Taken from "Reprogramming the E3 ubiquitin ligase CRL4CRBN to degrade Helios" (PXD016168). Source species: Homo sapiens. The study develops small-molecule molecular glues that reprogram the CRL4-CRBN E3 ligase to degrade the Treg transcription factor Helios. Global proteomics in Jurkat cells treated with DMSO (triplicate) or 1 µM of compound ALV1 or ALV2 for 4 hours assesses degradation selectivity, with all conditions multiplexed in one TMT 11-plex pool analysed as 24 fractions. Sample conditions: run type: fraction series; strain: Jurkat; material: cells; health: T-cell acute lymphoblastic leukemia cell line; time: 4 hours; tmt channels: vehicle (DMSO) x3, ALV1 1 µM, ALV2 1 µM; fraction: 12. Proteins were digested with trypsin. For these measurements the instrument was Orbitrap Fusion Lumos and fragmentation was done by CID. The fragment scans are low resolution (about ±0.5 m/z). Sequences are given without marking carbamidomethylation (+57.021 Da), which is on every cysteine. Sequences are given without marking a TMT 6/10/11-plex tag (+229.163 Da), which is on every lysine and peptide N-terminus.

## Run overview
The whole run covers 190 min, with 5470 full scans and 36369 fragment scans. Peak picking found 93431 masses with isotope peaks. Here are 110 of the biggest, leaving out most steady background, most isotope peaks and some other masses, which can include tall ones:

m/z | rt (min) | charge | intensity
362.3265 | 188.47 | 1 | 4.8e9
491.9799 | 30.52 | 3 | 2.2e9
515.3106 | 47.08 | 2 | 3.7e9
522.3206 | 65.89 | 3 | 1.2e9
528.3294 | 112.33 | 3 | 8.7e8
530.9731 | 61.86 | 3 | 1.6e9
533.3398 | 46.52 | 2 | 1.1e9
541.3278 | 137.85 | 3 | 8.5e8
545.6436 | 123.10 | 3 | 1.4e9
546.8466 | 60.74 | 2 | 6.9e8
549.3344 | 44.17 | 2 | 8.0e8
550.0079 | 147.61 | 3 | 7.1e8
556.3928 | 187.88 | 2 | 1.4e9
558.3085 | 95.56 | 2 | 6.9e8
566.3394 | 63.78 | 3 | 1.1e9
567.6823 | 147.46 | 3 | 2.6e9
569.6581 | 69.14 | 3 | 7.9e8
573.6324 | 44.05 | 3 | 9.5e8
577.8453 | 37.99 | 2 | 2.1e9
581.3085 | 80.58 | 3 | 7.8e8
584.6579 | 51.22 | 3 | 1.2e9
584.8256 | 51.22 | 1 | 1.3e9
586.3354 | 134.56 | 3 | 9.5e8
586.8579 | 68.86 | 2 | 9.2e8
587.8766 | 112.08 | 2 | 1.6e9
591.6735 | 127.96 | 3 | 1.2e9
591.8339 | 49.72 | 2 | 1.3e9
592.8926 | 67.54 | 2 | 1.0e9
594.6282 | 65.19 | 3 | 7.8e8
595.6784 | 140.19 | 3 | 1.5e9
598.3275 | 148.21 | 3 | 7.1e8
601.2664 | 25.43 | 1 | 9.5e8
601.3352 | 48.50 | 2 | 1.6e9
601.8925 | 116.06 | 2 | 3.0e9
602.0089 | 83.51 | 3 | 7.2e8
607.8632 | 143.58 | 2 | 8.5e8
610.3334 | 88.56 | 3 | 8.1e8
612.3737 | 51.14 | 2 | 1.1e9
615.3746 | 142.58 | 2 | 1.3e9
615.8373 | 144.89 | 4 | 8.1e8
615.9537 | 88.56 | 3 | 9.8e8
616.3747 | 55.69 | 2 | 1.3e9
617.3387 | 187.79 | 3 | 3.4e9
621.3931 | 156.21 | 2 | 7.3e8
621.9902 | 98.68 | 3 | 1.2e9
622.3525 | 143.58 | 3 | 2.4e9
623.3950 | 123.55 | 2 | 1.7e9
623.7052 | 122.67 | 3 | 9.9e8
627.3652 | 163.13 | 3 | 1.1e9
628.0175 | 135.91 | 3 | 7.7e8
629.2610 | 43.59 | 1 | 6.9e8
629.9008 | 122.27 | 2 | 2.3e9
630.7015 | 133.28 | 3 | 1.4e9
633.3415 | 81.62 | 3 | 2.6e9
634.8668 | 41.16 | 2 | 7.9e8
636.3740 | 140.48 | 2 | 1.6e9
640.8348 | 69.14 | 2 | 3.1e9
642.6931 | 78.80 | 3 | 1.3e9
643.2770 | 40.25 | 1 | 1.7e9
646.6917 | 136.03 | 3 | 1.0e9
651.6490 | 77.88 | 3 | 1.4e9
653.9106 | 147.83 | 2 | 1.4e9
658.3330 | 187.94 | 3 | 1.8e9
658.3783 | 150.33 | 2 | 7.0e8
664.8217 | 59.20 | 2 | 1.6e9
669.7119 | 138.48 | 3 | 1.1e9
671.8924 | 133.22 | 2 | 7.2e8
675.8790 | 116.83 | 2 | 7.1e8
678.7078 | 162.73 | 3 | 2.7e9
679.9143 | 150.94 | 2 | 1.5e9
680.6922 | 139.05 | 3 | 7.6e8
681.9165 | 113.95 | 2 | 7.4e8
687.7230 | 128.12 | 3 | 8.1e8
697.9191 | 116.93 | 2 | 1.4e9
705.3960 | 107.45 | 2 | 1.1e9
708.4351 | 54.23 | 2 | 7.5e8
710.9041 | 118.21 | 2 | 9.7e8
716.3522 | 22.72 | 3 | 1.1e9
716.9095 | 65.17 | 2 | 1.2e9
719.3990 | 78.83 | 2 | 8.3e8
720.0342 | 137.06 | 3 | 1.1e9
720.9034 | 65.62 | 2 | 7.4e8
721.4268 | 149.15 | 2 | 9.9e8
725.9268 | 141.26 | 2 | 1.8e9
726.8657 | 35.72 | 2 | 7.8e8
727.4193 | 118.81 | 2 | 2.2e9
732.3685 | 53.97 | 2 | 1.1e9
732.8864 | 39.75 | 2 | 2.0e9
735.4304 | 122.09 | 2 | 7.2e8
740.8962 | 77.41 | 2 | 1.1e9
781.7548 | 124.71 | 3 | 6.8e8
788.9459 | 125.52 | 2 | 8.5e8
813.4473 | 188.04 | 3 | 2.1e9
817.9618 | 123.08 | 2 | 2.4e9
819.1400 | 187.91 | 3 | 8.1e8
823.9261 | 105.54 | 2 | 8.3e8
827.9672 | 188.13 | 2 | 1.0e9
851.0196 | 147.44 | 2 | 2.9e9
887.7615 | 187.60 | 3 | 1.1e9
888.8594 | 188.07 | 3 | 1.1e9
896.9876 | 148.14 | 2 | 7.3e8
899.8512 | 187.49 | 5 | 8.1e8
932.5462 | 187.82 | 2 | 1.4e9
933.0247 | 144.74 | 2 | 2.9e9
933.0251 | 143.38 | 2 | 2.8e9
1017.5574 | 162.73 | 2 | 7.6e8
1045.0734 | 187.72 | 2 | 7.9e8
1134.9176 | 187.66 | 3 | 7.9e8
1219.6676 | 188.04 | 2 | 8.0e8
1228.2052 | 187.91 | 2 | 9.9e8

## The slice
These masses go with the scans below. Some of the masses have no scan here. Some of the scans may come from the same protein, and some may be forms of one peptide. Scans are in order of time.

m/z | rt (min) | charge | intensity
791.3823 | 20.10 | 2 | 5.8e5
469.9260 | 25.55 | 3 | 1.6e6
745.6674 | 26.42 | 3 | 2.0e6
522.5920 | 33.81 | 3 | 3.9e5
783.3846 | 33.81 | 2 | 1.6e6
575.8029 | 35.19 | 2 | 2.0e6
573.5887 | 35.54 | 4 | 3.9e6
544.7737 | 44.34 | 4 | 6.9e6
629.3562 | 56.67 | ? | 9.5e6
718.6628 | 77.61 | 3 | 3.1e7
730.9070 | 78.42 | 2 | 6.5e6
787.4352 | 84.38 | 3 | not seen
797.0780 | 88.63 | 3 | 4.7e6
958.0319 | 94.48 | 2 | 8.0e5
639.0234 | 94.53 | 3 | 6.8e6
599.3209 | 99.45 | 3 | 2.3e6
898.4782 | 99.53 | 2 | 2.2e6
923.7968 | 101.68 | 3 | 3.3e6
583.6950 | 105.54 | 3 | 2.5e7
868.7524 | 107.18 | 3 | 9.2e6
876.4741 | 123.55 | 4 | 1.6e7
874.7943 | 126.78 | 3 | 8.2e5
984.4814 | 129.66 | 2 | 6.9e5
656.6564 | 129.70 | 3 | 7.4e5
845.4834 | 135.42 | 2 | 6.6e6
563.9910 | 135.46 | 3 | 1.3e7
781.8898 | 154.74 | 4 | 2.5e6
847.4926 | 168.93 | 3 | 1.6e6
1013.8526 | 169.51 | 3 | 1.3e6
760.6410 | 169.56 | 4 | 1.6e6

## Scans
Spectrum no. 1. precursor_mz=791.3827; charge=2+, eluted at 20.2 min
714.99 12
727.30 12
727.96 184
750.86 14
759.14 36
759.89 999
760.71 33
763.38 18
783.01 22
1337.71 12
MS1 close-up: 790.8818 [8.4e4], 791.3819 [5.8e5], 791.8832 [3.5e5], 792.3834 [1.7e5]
Sequence: M[Oxidation]M[Oxidation]GGAGPGSSLEAR
ID confidence: tentative
From: Isoform 3 of Protein Wiz (WIZ, O95785-3) (or a close relative), if the peptide is right
Fragment matches: no ion series assigned

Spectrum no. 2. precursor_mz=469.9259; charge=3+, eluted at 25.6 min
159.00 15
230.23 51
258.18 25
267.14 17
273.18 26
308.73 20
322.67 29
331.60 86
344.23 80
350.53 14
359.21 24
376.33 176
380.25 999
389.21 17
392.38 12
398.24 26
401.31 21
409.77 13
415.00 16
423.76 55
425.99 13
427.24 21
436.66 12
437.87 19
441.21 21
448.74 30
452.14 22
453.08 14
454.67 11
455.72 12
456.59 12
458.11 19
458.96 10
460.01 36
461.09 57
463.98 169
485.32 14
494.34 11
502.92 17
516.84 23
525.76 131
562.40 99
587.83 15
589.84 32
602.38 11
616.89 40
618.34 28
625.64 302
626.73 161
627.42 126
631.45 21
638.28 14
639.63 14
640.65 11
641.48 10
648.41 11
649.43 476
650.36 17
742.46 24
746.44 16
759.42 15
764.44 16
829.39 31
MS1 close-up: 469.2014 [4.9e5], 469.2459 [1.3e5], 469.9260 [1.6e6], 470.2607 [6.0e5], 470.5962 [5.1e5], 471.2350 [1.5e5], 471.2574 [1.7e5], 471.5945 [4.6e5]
Sequence: EREDSWK
ID confidence: confident
From: Trinucleotide repeat-containing gene 6B protein (TNRC6B, Q9UPQ9)
Fragment matches: 380.25 (b4++), 649.43 (y3), 376.33 (y1), 463.98 (parent-H2O+++), 525.76 (y6++), 627.42 (b3-NH3), 562.40 (y2), 423.76 (b5++), 829.39 (b5-NH3), 322.67 (b3++), 258.18 (b2++), 359.21 (b1), 631.45 (y3-H2O), 650.36 (y3 isotope)

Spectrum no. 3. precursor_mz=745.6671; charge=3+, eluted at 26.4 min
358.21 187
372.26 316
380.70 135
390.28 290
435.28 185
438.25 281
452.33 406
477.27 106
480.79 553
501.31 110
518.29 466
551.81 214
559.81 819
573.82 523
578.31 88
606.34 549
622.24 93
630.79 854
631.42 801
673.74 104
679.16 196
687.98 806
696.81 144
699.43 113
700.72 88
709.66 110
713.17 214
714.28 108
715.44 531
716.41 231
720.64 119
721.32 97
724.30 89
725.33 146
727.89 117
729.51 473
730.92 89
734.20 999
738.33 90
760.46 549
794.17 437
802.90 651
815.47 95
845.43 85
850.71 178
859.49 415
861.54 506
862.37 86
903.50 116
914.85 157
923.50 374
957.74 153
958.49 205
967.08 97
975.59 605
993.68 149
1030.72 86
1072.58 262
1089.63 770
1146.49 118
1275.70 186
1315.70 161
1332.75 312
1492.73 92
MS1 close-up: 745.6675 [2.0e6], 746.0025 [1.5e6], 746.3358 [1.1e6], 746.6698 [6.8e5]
Sequence: SCEHCGWNNTEIQSAGR
ID confidence: confident
From: Zinc finger protein ZPR1 (ZPR1, O75312)
Fragment matches: 630.79 (b8++), 687.98 (b9++), 631.42 (y6), 1089.63 (y10), 802.90 (b11++), 975.59 (y9), 480.79 (b6++), 760.46 (y7), 606.34 (b3), 715.44 (a4), 573.82 (b7++), 861.54 (y8), 729.51 (b10-H2O++), 518.29 (y5), 859.49 (b12++), 452.33 (b5++), 923.50 (b13++), 372.26 (b4++ or y4-H2O), 1332.75 (y12), 390.28 (y4), 1072.58 (y10-NH3), 1275.70 (y11), 1315.70 (y12-NH3), 993.68 (b15-H2O++), 725.33 (b4-H2O), 1146.49 (b7), 903.50 (b5), 501.31 (y5-NH3), 477.27 (b2), 967.08 (b14++), 815.47 (y14++), 1492.73 (y13), 738.33 (b10++), 578.31 (a3), 862.37 (y8 isotope)

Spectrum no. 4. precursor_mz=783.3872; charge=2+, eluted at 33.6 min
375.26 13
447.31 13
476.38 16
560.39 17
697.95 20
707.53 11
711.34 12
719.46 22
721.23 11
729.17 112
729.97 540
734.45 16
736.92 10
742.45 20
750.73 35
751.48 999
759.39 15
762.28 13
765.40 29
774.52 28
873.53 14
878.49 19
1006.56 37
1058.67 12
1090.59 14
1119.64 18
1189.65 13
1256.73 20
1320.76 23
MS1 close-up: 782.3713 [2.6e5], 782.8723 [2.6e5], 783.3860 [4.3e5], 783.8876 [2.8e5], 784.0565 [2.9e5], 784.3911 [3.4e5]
Sequence: M[Oxidation]MGGAGPGSSLEAR
ID confidence: fairly confident
Also possible: MM[Oxidation]GGAGPGSSLEAR [doubtful]
The peaks do not settle the modification site.
From: Isoform 3 of Protein Wiz (WIZ, O95785-3) (or a close relative)
Fragment matches for the first candidate: 774.52 (parent-H2O++), 1320.76 (b12), 719.46 (y7), 375.26 (y3)

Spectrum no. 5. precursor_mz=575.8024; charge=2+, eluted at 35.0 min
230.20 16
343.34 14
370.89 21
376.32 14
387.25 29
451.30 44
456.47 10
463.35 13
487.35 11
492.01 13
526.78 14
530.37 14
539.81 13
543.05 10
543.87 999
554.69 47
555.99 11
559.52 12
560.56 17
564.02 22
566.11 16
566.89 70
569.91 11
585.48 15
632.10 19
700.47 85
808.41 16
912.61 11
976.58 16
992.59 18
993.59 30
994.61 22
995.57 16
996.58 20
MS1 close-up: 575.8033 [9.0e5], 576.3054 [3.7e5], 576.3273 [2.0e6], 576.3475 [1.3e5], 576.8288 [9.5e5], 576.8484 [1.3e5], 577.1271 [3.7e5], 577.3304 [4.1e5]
Sequence: ILEDM[Oxidation]ER
ID confidence: fairly confident
From: UDP-N-acetylhexosamine pyrophosphorylase-like protein 1 (UAP1L1, Q3KQV9)
Fragment matches: 700.47 (b4), 566.89 (parent-H2O++), 451.30 (y3), 976.58 (b6)

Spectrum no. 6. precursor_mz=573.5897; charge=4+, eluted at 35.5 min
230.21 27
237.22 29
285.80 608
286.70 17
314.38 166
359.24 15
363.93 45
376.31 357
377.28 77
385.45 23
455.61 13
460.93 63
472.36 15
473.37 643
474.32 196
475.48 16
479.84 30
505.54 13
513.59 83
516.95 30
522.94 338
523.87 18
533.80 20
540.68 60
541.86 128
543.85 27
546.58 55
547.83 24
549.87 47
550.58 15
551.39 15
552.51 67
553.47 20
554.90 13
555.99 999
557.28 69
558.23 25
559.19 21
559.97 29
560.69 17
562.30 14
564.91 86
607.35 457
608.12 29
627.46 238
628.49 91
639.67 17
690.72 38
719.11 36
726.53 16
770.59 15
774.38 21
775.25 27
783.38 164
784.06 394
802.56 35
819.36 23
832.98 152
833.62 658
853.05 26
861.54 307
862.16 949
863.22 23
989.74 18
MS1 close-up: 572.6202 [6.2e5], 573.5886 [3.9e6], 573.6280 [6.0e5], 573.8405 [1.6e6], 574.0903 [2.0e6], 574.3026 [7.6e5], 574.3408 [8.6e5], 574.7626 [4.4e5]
Sequence: RKPSPEPEGEVGPPK
ID confidence: confident
From: Interferon regulatory factor 2-binding protein 2 (IRF2BP2, Q7Z5L9)
Fragment matches: 555.99 (b11+++), 473.37 (y2), 285.80 (y3++), 607.35 (b13+++), 376.31 (y1), 522.94 (b10+++), 861.54 (b12++), 627.46 (y4), 474.32 (y2 isotope), 314.38 (y4++), 783.38 (b10++), 832.98 (b11++), 628.49 (y4 isotope), 377.28 (y1 isotope), 690.72 (b8++), 719.11 (b9++), 237.22 (y2++)

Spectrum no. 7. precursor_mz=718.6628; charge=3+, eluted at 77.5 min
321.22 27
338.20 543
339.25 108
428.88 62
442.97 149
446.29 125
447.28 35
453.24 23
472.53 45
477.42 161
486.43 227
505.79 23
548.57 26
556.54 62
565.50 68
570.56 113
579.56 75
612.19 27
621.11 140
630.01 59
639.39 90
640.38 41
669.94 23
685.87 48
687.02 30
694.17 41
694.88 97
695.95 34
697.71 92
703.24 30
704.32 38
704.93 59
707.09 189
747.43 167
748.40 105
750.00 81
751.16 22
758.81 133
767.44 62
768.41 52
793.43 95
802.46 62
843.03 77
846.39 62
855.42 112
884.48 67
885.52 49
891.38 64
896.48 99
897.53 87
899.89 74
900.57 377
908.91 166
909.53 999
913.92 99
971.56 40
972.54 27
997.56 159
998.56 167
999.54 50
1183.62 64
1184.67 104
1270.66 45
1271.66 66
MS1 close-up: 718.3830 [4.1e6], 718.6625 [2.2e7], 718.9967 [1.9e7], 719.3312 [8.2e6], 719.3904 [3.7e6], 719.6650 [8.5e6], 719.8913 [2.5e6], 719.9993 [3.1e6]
Sequence: TDWDHSWTEQSVDYR
ID confidence: confident
From: Cytokine receptor common subunit gamma (IL2RG, P31785)
Fragment matches: 338.20 (y2), 486.43 (b6++), 747.43 (b4), 908.91 (b13++), 997.56 (y8), 442.97 (b5++), 621.11 (b8-H2O++), 758.81 (b10++), 446.29 (b2), 570.56 (b7-H2O++ or y13+++), 748.40 (b4 isotope), 896.48 (y7), 639.39 (y5), 579.56 (b7++), 884.48 (b5), 1183.62 (y9), 767.44 (y6), 630.01 (b8++), 1270.66 (y10), 640.38 (y5 isotope), 971.56 (b6), 704.32 (y11++), 447.28 (b2 isotope), 321.22 (y2-NH3), 972.54 (b6 isotope), 453.24 (y3)

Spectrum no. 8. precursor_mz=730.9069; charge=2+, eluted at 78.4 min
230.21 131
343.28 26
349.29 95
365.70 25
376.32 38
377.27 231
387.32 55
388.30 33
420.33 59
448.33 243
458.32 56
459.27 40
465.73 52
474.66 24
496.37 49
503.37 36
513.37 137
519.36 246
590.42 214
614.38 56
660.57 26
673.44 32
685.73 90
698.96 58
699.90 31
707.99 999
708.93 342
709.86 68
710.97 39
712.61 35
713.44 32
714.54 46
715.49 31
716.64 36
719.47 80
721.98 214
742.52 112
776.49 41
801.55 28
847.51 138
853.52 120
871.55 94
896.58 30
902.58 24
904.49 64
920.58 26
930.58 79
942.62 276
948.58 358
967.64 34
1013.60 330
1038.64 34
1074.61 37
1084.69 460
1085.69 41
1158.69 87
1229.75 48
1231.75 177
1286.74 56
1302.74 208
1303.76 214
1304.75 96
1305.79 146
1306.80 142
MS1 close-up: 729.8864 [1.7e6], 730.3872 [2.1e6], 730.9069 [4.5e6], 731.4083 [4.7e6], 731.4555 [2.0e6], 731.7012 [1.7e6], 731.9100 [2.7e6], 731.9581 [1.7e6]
Sequence: FAAAT[Formyl]GATPIAGR
ID confidence: fairly confident
From: Small ribosomal subunit protein uS2 (RPSA, P08865) (or a close relative)
Fragment matches: 1084.69 (y12), 948.58 (b8), 1013.60 (y11), 942.62 (y10), 519.36 (b3), 448.33 (b2), 377.27 (b1), 590.42 (b4), 721.98 (parent-H2O++), 847.51 (b7), 513.37 (y5), 853.52 (y9-H2O), 742.52 (y8), 349.29 (a1), 871.55 (y9), 1158.69 (b10), 719.47 (b5), 930.58 (b8-H2O), 420.33 (a2), 1286.74 (b12), 614.38 (y6), 496.37 (y5-NH3), 1229.75 (b11), 776.49 (b6), 1085.69 (y12 isotope), 343.28 (y7++), 920.58 (a8)

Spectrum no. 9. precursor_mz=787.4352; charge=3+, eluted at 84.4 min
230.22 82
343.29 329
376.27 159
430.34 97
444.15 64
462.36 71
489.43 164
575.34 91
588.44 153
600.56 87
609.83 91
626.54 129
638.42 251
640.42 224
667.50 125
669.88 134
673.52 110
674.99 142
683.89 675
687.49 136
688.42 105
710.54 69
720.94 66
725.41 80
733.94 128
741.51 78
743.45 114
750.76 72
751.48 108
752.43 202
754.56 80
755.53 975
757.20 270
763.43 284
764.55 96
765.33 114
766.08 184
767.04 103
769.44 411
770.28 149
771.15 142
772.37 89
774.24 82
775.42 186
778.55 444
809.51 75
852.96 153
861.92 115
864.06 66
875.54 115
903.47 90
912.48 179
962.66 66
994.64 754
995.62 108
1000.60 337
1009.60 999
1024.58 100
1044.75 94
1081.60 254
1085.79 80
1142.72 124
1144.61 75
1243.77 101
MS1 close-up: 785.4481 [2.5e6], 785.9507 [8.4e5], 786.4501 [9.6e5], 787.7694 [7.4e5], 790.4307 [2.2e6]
Sequence: LPPPPGSPLGHSPTASPPPTAR
ID confidence: confident
From: Isoform 3 of Protein Wiz (WIZ, O95785-3) (or a close relative)
Fragment matches: 1009.60 (y21++), 994.64 (y10), 683.89 (b12++), 1000.60 (y21-H2O++), 343.29 (b1), 1081.60 (y11), 638.42 (y6 or y13++), 640.42 (b11++), 912.48 (y19++), 852.96 (b16-H2O++), 674.99 (b12-H2O++), 1142.72 (b10), 875.54 (b7), 861.92 (b16++), 743.45 (y15++), 673.52 (y21+++), 995.62 (y10 isotope), 609.83 (y12++), 774.24 (b14-H2O++), 725.41 (y7), 1085.79 (b9), 809.51 (b15-H2O++), 864.06 (y18++), 444.15 (y4)

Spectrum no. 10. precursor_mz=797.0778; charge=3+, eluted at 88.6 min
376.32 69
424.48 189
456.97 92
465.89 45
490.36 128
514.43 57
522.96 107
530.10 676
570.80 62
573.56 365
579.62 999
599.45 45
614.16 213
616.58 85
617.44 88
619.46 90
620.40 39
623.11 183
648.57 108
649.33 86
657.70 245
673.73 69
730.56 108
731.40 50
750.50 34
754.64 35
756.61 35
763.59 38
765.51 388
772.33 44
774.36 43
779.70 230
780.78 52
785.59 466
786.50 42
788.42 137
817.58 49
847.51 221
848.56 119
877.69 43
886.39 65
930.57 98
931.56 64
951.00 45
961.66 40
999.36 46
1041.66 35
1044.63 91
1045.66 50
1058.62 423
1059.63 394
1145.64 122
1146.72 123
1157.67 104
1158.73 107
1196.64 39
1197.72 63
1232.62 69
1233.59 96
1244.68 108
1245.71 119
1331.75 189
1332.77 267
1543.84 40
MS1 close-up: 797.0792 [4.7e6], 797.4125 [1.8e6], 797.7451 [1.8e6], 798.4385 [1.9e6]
Sequence: NGNTNSLNLSSPNPMENK
ID confidence: confident
From: Trinucleotide repeat-containing gene 6B protein (TNRC6B, Q9UPQ9)
Fragment matches: 579.62 (b9++), 530.10 (y7++), 1058.62 (y7), 573.56 (y8++), 847.51 (y5), 614.16 (b10-H2O++), 1331.75 (b11), 424.48 (y5++), 623.11 (b10++), 490.36 (y2), 1145.64 (y8), 848.56 (y5 isotope), 1244.68 (b10), 730.56 (y11++ or b5), 522.96 (b8++), 1157.67 (b9), 930.57 (b7), 1044.63 (b8), 619.46 (y3), 1232.62 (y9), 376.32 (y1), 931.56 (b7 isotope), 1045.66 (b8 isotope), 817.58 (b6), 599.45 (b4-NH3), 961.66 (y6), 620.40 (y3 isotope), 1041.66 (y7-NH3), 750.50 (y4)

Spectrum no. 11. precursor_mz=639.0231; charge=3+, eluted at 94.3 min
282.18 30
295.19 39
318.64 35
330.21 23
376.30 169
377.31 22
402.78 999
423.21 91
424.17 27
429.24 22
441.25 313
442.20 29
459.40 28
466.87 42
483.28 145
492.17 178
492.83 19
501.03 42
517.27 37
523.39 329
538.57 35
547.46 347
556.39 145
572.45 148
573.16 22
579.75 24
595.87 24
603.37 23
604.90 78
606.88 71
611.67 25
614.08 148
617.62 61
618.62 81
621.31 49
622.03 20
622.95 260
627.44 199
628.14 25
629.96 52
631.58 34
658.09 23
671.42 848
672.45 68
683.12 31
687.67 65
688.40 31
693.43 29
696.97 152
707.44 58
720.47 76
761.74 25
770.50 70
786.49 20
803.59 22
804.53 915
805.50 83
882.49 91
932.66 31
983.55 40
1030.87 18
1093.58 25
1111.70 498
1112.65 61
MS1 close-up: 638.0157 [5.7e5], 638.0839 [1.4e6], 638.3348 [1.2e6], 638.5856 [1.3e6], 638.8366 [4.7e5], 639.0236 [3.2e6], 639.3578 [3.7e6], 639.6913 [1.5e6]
Sequence: MPNVPNTQPAIM[Oxidation]K
ID confidence: confident
From: Secretory carrier-associated membrane protein 1 (SCAMP1, O15126)
Fragment matches: 402.78 (y5++), 804.53 (y5), 671.42 (b4), 1111.70 (b8), 547.46 (b8-H2O++), 523.39 (y2), 441.25 (b6++ or b2-NH3), 622.95 (y9++), 492.17 (b7++), 376.30 (y1), 696.97 (b11++), 614.08 (y9-H2O++), 572.45 (b3), 483.28 (b7-H2O++), 556.39 (b8++), 882.49 (b6), 805.50 (y5 isotope), 604.90 (b9++), 770.50 (b12++), 1112.65 (b8 isotope), 707.44 (y4), 466.87 (y6++), 983.55 (b7), 517.27 (y7++), 932.66 (y6), 1093.58 (b8-H2O), 595.87 (b9-H2O++), 377.31 (y1 isotope), 786.49 (y5-H2O)

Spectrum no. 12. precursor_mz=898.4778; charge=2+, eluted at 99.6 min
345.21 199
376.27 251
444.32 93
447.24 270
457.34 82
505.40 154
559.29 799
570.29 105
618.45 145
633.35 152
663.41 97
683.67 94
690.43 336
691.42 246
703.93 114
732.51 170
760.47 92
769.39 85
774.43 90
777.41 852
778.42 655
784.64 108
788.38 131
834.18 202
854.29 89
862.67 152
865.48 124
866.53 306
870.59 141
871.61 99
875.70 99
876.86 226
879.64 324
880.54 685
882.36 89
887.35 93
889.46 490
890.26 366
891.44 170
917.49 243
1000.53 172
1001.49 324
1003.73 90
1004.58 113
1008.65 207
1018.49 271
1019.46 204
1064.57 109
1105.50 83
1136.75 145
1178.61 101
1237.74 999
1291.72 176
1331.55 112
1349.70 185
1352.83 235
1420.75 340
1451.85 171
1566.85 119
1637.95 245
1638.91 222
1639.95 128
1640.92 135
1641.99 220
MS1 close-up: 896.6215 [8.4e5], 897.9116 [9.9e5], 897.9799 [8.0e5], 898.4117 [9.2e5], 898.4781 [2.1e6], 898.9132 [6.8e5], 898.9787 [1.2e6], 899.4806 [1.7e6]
Sequence: DVDTQEFNLEK
ID confidence: confident
From: 40S small subunit processome assembly factor 1 (FSAF1, Q8NDD1)
Fragment matches: 1237.74 (y8), 559.29 (b3), 889.46 (parent-H2O++), 1420.75 (b10), 879.64 (y5), 376.27 (y1), 917.49 (b6), 1352.83 (y9), 1008.65 (y6), 345.21 (b1), 1291.72 (b9), 1451.85 (y10), 732.51 (y4), 505.40 (y2), 1136.75 (y7), 618.45 (y3), 788.38 (b5), 1064.57 (b7), 1178.61 (b8), 444.32 (b2), 760.47 (a5)

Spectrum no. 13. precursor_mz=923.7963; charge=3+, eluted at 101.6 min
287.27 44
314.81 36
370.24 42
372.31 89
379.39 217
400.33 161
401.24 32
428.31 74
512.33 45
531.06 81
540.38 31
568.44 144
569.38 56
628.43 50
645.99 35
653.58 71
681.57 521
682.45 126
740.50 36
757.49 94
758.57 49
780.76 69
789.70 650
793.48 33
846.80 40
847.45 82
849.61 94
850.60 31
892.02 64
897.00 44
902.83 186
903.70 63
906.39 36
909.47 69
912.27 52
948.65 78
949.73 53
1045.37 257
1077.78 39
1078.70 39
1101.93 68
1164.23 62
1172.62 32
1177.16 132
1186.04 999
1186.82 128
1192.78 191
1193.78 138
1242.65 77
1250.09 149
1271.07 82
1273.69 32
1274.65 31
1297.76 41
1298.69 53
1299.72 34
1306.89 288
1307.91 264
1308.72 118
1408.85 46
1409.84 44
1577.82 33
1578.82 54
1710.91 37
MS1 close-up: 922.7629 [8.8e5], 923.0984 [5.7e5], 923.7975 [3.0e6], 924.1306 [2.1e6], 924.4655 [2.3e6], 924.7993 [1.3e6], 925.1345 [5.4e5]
Sequence: no confident match

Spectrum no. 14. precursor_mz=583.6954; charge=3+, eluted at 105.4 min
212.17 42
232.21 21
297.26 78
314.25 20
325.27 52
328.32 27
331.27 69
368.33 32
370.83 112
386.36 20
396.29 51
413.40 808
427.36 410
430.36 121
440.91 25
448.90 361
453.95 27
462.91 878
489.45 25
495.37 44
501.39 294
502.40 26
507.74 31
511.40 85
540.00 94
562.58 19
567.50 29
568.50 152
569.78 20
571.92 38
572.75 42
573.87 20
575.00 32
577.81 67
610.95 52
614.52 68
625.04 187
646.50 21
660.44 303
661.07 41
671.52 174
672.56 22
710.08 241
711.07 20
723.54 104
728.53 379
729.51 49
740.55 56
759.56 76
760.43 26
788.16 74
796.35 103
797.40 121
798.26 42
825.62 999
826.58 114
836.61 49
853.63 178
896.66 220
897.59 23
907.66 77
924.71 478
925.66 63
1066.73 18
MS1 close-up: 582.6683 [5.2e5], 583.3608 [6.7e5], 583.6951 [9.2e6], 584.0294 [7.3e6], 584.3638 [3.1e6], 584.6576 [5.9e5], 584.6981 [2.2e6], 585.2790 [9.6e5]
Sequence: RPSLGLAPGGLAVVGR
ID confidence: confident
From: Isoform 3 of Protein Wiz (WIZ, O95785-3) (or a close relative)
Fragment matches: 825.62 (y9), 462.91 (b7++), 413.40 (y9++), 924.71 (b7), 427.36 (b6++), 728.53 (y8), 448.90 (y10++), 660.44 (b12++), 501.39 (y5), 710.08 (b13++), 896.66 (y10), 625.04 (b11++ or y14-H2O++), 853.63 (b6), 671.52 (y7), 568.50 (b10++), 430.36 (y4), 826.58 (y9 isotope), 370.83 (b5++), 723.54 (b5-NH3), 540.00 (b9++), 511.40 (b8++), 907.66 (b7-NH3), 759.56 (b14++), 788.16 (b15++), 331.27 (y3), 614.52 (y6), 925.66 (b7 isotope), 740.55 (b5), 836.61 (b6-NH3), 729.51 (y8 isotope), 897.59 (y10 isotope), 672.56 (y7 isotope), 232.21 (y2), 386.36 (b1), 314.25 (y3-NH3), 1066.73 (y12)

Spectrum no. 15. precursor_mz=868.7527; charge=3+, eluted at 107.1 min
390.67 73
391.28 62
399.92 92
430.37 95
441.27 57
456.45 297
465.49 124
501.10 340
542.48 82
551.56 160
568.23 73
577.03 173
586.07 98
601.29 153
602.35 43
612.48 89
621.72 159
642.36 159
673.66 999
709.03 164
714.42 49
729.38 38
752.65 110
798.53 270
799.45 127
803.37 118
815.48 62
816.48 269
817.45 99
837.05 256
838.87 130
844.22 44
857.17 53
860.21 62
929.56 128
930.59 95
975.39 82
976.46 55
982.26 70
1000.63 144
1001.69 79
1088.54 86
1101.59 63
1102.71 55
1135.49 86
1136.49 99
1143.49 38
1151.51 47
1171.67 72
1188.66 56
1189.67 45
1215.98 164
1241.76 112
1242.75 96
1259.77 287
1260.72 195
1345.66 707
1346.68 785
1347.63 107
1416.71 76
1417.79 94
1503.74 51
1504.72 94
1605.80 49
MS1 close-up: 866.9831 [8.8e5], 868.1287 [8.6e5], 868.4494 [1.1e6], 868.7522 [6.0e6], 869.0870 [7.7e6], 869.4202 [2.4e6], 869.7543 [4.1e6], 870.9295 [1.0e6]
Sequence: SLPDSSLATSAPLCCTLCHER
ID confidence: confident
From: Interferon regulatory factor 2-binding protein 2 (IRF2BP2, Q7Z5L9)
Fragment matches: 673.66 (y10++), 1345.66 (y10), 501.10 (b8++), 1259.77 (b11), 798.53 (b6-H2O or y6-NH3), 816.48 (b6), 1260.72 (b11 isotope), 709.03 (y11++), 1215.98 (b20++), 551.56 (b9++), 642.36 (b4), 601.29 (y4), 1000.63 (b8), 838.87 (y14++), 929.56 (b7), 465.49 (b7++), 752.65 (y12++), 817.45 (b6 isotope), 586.07 (b10-H2O++), 930.59 (b7 isotope), 430.37 (b2), 1135.49 (y8), 975.39 (y7), 1001.69 (b8 isotope), 1416.71 (y11), 568.23 (y8++), 982.26 (y17++), 1101.59 (b9), 441.27 (y3), 1188.66 (b10), 976.46 (y7 isotope), 1102.71 (b9 isotope), 1503.74 (y12), 714.42 (y5), 1189.67 (b10 isotope), 602.35 (y4 isotope), 729.38 (b5)

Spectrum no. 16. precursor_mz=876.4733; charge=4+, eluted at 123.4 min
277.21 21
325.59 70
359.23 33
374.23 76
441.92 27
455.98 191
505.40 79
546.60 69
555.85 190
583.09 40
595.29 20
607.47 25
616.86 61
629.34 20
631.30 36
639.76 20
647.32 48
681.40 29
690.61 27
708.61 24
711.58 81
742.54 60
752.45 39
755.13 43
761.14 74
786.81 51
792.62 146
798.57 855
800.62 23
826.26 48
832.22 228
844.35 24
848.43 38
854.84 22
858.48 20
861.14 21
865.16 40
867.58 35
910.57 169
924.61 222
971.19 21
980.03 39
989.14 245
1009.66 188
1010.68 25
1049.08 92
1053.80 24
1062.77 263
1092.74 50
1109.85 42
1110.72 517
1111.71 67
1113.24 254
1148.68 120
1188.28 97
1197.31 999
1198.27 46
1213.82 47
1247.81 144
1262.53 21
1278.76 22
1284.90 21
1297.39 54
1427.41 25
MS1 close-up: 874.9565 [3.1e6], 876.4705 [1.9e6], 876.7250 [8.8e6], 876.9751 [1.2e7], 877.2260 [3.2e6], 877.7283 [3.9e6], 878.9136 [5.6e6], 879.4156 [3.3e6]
Sequence: EPPPPYVTPATFETPEVHAGTGVVGNKPR
ID confidence: confident
From: Splicing factor ESS-2 homolog (ESS2, Q96DF8)
Fragment matches: 1197.31 (y21++), 798.57 (y21+++), 1062.77 (y18++), 1113.24 (y19++), 989.14 (y17++), 832.22 (y22+++), 924.61 (y16++), 455.98 (b6++), 555.85 (b8++), 1009.66 (b7), 910.57 (b6), 792.62 (y21-H2O+++), 1247.81 (y22++), 1148.68 (y20++), 1188.28 (y21-H2O++), 1049.08 (y28+++), 711.58 (y12++), 761.14 (y13++), 1297.39 (y23++), 1092.74 (b8-H2O), 1213.82 (y10), 359.23 (b1), 1010.68 (b7 isotope), 607.47 (y10++), 1427.41 (y25++), 800.62 (y5), 1278.76 (b10), 1284.90 (y11)

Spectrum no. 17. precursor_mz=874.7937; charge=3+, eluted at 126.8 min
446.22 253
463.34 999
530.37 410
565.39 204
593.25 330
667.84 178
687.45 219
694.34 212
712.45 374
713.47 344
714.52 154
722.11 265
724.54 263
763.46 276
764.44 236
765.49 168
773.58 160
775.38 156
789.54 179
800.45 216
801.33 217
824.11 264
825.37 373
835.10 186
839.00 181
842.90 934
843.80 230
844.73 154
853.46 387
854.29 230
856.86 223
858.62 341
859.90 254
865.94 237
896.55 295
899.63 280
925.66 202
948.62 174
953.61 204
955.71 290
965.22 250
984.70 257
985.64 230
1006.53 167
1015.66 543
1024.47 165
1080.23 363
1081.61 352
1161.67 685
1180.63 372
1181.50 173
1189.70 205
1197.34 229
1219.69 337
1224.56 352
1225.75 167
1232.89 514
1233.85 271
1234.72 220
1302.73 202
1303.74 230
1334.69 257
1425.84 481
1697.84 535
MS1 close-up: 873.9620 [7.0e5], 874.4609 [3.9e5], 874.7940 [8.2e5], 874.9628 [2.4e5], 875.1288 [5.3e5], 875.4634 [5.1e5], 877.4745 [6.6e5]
Sequence: AYETMAGAGVPFSANGRPLASGIR
ID confidence: confident
From: Metastasis-associated protein MTA2 (MTA2, O94776)
Fragment matches: 1161.67 (y23++), 1015.66 (y21++), 825.37 (b5), 1180.63 (b10), 1080.23 (y22++), 1081.61 (b9), 1224.56 (b23++), 593.25 (b3), 896.55 (b6), 955.71 (b17++), 899.63 (y19++), 722.11 (y14++), 446.22 (b2-H2O), 965.22 (y20++), 694.34 (b4), 953.61 (b7), 565.39 (a3), 1181.50 (b10 isotope), 1006.53 (b8-H2O or y21-H2O++), 1024.47 (b8)

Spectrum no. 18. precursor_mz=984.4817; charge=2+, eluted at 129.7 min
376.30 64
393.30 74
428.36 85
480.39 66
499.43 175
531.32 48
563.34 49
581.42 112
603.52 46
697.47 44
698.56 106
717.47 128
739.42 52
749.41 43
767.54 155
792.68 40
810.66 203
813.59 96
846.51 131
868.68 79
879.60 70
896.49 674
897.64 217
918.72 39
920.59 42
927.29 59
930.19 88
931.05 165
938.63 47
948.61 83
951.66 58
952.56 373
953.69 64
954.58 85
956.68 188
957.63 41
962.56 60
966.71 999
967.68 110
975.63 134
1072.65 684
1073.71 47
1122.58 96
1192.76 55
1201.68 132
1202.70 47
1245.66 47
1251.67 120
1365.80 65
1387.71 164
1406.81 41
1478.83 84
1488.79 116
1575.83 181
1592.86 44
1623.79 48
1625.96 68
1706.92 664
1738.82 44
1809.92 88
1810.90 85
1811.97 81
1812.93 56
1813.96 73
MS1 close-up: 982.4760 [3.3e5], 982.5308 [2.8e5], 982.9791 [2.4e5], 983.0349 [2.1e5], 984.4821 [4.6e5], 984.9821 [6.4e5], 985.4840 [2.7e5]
Sequence: YSTWEPEENILDSR
ID confidence: confident
From: Chromobox protein homolog 6 (CBX6, O95503)
Fragment matches: 1072.65 (y9), 896.49 (b5), 1706.92 (b12), 897.64 (b5 isotope), 1575.83 (y13), 1387.71 (y11), 767.54 (b4), 1201.68 (y10), 846.51 (y7), 717.47 (y6), 1251.67 (b8), 1488.79 (y12), 581.42 (b3), 1122.58 (b7), 1478.83 (b10), 868.68 (a5), 393.30 (b1), 480.39 (b2), 1365.80 (b9), 739.42 (a4), 563.34 (b3-H2O), 1202.70 (y10 isotope), 1073.71 (y9 isotope), 603.52 (y5), 749.41 (b4-H2O)

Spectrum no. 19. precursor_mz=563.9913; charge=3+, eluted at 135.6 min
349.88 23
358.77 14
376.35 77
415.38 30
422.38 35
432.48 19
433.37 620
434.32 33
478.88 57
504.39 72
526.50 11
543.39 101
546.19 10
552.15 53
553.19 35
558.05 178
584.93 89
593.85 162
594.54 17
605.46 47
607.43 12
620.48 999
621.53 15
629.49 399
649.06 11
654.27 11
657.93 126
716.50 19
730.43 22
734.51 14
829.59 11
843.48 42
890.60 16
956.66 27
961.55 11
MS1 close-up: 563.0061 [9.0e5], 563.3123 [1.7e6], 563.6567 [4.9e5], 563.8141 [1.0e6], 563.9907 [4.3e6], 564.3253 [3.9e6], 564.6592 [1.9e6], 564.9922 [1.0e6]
Sequence: NEAWILETAGK
ID confidence: confident
From: Secernin-3 (SCRN3, Q0VDG4)
Fragment matches: 620.48 (b9-H2O++), 433.37 (y2), 629.49 (b9++), 558.05 (parent-H2O+++), 593.85 (b8++), 657.93 (b10++), 543.39 (b7++), 584.93 (b8-H2O++), 376.35 (y1), 504.39 (y3), 478.88 (b6++), 605.46 (y4), 843.48 (b5), 422.38 (b5++), 434.32 (y2 isotope), 956.66 (b6), 730.43 (b4), 734.51 (y5)

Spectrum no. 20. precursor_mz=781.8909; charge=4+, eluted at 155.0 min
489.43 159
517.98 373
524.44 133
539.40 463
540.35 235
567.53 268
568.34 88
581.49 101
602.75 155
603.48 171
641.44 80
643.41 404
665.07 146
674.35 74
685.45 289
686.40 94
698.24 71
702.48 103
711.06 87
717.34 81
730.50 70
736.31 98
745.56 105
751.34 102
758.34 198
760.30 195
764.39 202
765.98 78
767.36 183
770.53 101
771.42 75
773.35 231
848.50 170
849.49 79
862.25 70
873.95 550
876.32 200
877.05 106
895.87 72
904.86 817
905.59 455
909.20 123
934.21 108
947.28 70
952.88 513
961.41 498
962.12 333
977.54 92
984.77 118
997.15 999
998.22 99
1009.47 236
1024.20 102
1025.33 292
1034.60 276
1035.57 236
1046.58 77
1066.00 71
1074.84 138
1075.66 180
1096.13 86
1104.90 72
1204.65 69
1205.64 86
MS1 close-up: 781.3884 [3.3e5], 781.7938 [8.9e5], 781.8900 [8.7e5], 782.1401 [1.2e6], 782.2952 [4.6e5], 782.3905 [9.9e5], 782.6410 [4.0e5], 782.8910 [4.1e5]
Sequence: TTD[Dehydrated]GVYEGVAIGGDRYPGSTFMDHVLR
ID confidence: doubtful
Also possible: TT[Dehydrated]DGVYEGVAIGGDRYPGSTFMDHVLR [doubtful]; T[Dehydrated]TDGVYEGVAIGGDRYPGSTFMDHVLR [doubtful]
The peaks do not settle the modification site.
From: ATP-citrate synthase (ACLY, P53396), if the peptide is right
Fragment matches for the first candidate: 904.86 (y16++), 961.41 (y17++), 517.98 (b8++), 685.45 (b5), 1034.60 (b8), 876.32 (y15++), 848.50 (b6), 1074.84 (y20++), 524.44 (y4), 770.53 (y6), 686.40 (b5 isotope), 977.54 (b7), 849.49 (b6 isotope), 1104.90 (b20++), 1204.65 (b10)

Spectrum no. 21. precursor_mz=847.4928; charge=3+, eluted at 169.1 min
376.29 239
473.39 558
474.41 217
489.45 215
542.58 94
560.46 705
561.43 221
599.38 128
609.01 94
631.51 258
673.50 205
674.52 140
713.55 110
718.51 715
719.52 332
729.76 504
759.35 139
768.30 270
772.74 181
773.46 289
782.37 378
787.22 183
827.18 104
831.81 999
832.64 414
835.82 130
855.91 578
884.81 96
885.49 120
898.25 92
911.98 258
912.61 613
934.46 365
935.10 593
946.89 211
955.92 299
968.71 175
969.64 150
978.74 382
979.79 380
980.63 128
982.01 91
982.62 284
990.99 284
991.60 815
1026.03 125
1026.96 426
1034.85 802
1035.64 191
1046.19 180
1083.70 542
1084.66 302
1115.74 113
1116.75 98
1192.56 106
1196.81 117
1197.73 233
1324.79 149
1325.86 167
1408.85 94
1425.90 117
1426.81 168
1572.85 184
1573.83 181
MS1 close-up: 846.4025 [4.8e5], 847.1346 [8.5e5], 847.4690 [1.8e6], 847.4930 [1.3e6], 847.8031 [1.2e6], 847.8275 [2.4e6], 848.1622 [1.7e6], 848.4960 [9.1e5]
Sequence: LQQQQIDIQTHFISAALK
ID confidence: confident
From: Protein TALPID3 (KIAA0586, Q9BVV6)
Fragment matches: 831.81 (y6), 718.51 (y5), 560.46 (y3), 855.91 (b12++), 1083.70 (b7), 729.76 (y11++), 1026.96 (b16++), 832.64 (y6 isotope), 978.74 (y7), 782.37 (b11++), 719.52 (y5 isotope), 1084.66 (b7 isotope), 955.92 (b14++), 990.99 (b15++), 911.98 (b13++), 631.51 (y4), 376.29 (y1), 561.43 (y3 isotope), 489.45 (y2), 1572.85 (y12), 787.22 (y12++), 1573.83 (y12 isotope), 968.71 (b6), 1324.79 (b9), 599.38 (b3), 1196.81 (b8), 1425.90 (b10), 1115.74 (y8), 713.55 (b10++), 1116.75 (y8 isotope), 609.01 (y9++), 542.58 (b7++ or y3-H2O), 1408.85 (b10-NH3)

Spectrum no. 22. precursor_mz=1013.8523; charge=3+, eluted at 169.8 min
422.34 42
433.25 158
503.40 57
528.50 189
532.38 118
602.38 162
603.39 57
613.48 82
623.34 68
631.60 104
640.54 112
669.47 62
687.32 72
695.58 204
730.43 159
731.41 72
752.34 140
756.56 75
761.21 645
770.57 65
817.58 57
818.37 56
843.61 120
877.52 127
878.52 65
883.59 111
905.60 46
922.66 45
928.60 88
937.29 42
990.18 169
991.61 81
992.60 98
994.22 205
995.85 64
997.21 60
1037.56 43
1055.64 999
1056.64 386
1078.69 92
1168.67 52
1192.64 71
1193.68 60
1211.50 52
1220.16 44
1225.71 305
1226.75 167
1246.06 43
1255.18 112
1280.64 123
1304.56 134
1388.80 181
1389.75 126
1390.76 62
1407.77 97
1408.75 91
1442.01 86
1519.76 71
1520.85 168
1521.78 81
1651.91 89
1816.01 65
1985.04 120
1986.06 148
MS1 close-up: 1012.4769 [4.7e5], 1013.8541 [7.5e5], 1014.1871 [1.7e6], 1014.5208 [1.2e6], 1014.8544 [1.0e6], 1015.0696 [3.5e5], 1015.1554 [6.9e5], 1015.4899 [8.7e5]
Sequence: SWVQFNSNSQLMYGLPDSSHVGK
ID confidence: confident
From: Dystroglycan 1 (DAG1, Q14118)
Fragment matches: 1055.64 (y8), 761.21 (b11++), 1056.64 (y8 isotope), 1225.71 (y10), 528.50 (y8++), 1388.80 (y11), 1520.85 (b11), 1226.75 (y10 isotope), 602.38 (b3), 730.43 (b4), 433.25 (y2), 1986.06 (b15 isotope), 1304.56 (b21++), 877.52 (b5), 843.61 (y6), 1985.04 (b15), 532.38 (y3), 640.54 (b9++), 1407.77 (b10), 1078.69 (b7), 1408.75 (b10 isotope), 1651.91 (b12), 613.48 (y10++), 991.61 (b6), 1521.78 (b11 isotope), 756.56 (y5), 731.41 (b4 isotope), 1192.64 (b8), 1519.76 (y12), 878.52 (b5 isotope), 669.47 (y4), 1193.68 (b8 isotope), 603.39 (b3 isotope), 503.40 (b2), 1168.67 (y9), 1037.56 (y8-H2O), 422.34 (y6++)

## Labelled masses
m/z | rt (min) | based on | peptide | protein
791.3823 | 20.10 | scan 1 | M[Oxidation]M[Oxidation]GGAGPGSSLEAR (uncertain) | WIZ (or a close relative), if the peptide is right
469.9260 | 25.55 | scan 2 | EREDSWK | TNRC6B
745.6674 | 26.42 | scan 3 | SCEHCGWNNTEIQSAGR | ZPR1
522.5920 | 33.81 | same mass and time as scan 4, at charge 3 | M[Oxidation]MGGAGPGSSLEAR (site uncertain) | WIZ (or a close relative)
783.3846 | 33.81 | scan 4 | M[Oxidation]MGGAGPGSSLEAR (site uncertain) | WIZ (or a close relative)
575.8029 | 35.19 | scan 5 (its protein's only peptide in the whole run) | ILEDM[Oxidation]ER | UAP1L1 (rests on one peptide)
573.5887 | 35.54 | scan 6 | RKPSPEPEGEVGPPK | IRF2BP2
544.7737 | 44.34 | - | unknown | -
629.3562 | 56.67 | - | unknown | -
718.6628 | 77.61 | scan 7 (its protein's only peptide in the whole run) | TDWDHSWTEQSVDYR | IL2RG (rests on one peptide)
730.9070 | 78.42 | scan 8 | FAAAT[Formyl]GATPIAGR | RPSA (or a close relative)
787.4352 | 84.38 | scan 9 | LPPPPGSPLGHSPTASPPPTAR | WIZ (or a close relative)
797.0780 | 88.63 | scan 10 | NGNTNSLNLSSPNPMENK | TNRC6B
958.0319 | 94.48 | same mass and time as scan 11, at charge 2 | MPNVPNTQPAIM[Oxidation]K | SCAMP1
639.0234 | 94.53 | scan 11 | MPNVPNTQPAIM[Oxidation]K | SCAMP1
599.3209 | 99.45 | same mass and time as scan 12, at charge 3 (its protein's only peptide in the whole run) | DVDTQEFNLEK | FSAF1 (rests on one peptide)
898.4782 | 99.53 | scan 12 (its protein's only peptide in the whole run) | DVDTQEFNLEK | FSAF1 (rests on one peptide)
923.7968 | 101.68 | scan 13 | unknown | -
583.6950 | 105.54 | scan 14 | RPSLGLAPGGLAVVGR | WIZ (or a close relative)
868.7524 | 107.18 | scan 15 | SLPDSSLATSAPLCCTLCHER | IRF2BP2
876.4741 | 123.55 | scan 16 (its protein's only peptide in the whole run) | EPPPPYVTPATFETPEVHAGTGVVGNKPR | ESS2 (rests on one peptide)
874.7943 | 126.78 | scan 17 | AYETMAGAGVPFSANGRPLASGIR | MTA2
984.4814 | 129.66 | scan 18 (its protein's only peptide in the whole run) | YSTWEPEENILDSR | CBX6 (rests on one peptide)
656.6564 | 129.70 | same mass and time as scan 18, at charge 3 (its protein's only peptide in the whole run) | YSTWEPEENILDSR | CBX6 (rests on one peptide)
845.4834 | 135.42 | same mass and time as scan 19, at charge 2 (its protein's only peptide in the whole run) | NEAWILETAGK | SCRN3 (rests on one peptide)
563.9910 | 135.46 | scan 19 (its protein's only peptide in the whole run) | NEAWILETAGK | SCRN3 (rests on one peptide)
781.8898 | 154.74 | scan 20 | TTD[Dehydrated]GVYEGVAIGGDRYPGSTFMDHVLR (only a guess) | ACLY, if the peptide is right
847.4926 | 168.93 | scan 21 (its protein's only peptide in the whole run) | LQQQQIDIQTHFISAALK | KIAA0586 (rests on one peptide)
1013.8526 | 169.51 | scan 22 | SWVQFNSNSQLMYGLPDSSHVGK | DAG1
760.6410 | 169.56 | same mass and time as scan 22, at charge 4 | SWVQFNSNSQLMYGLPDSSHVGK | DAG1

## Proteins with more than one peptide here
- Scans 2 and 10: 2 peptides of Trinucleotide repeat-containing gene 6B protein (TNRC6B, Q9UPQ9). These scans cover residues 375-392 and 452-458 of its 1833 residues.
- Scans 4, 9 and 14: 3 peptides of Isoform 3 of Protein Wiz (WIZ, O95785-3). These scans cover residues 427-440, 454-475 and 792-807 of its 965 residues. Each could also come from a close relative. Scan 1 may belong here too.
- Scans 6 and 15: 2 peptides of Interferon regulatory factor 2-binding protein 2 (IRF2BP2, Q7Z5L9). These scans cover residues 357-371 and 492-512 of its 587 residues.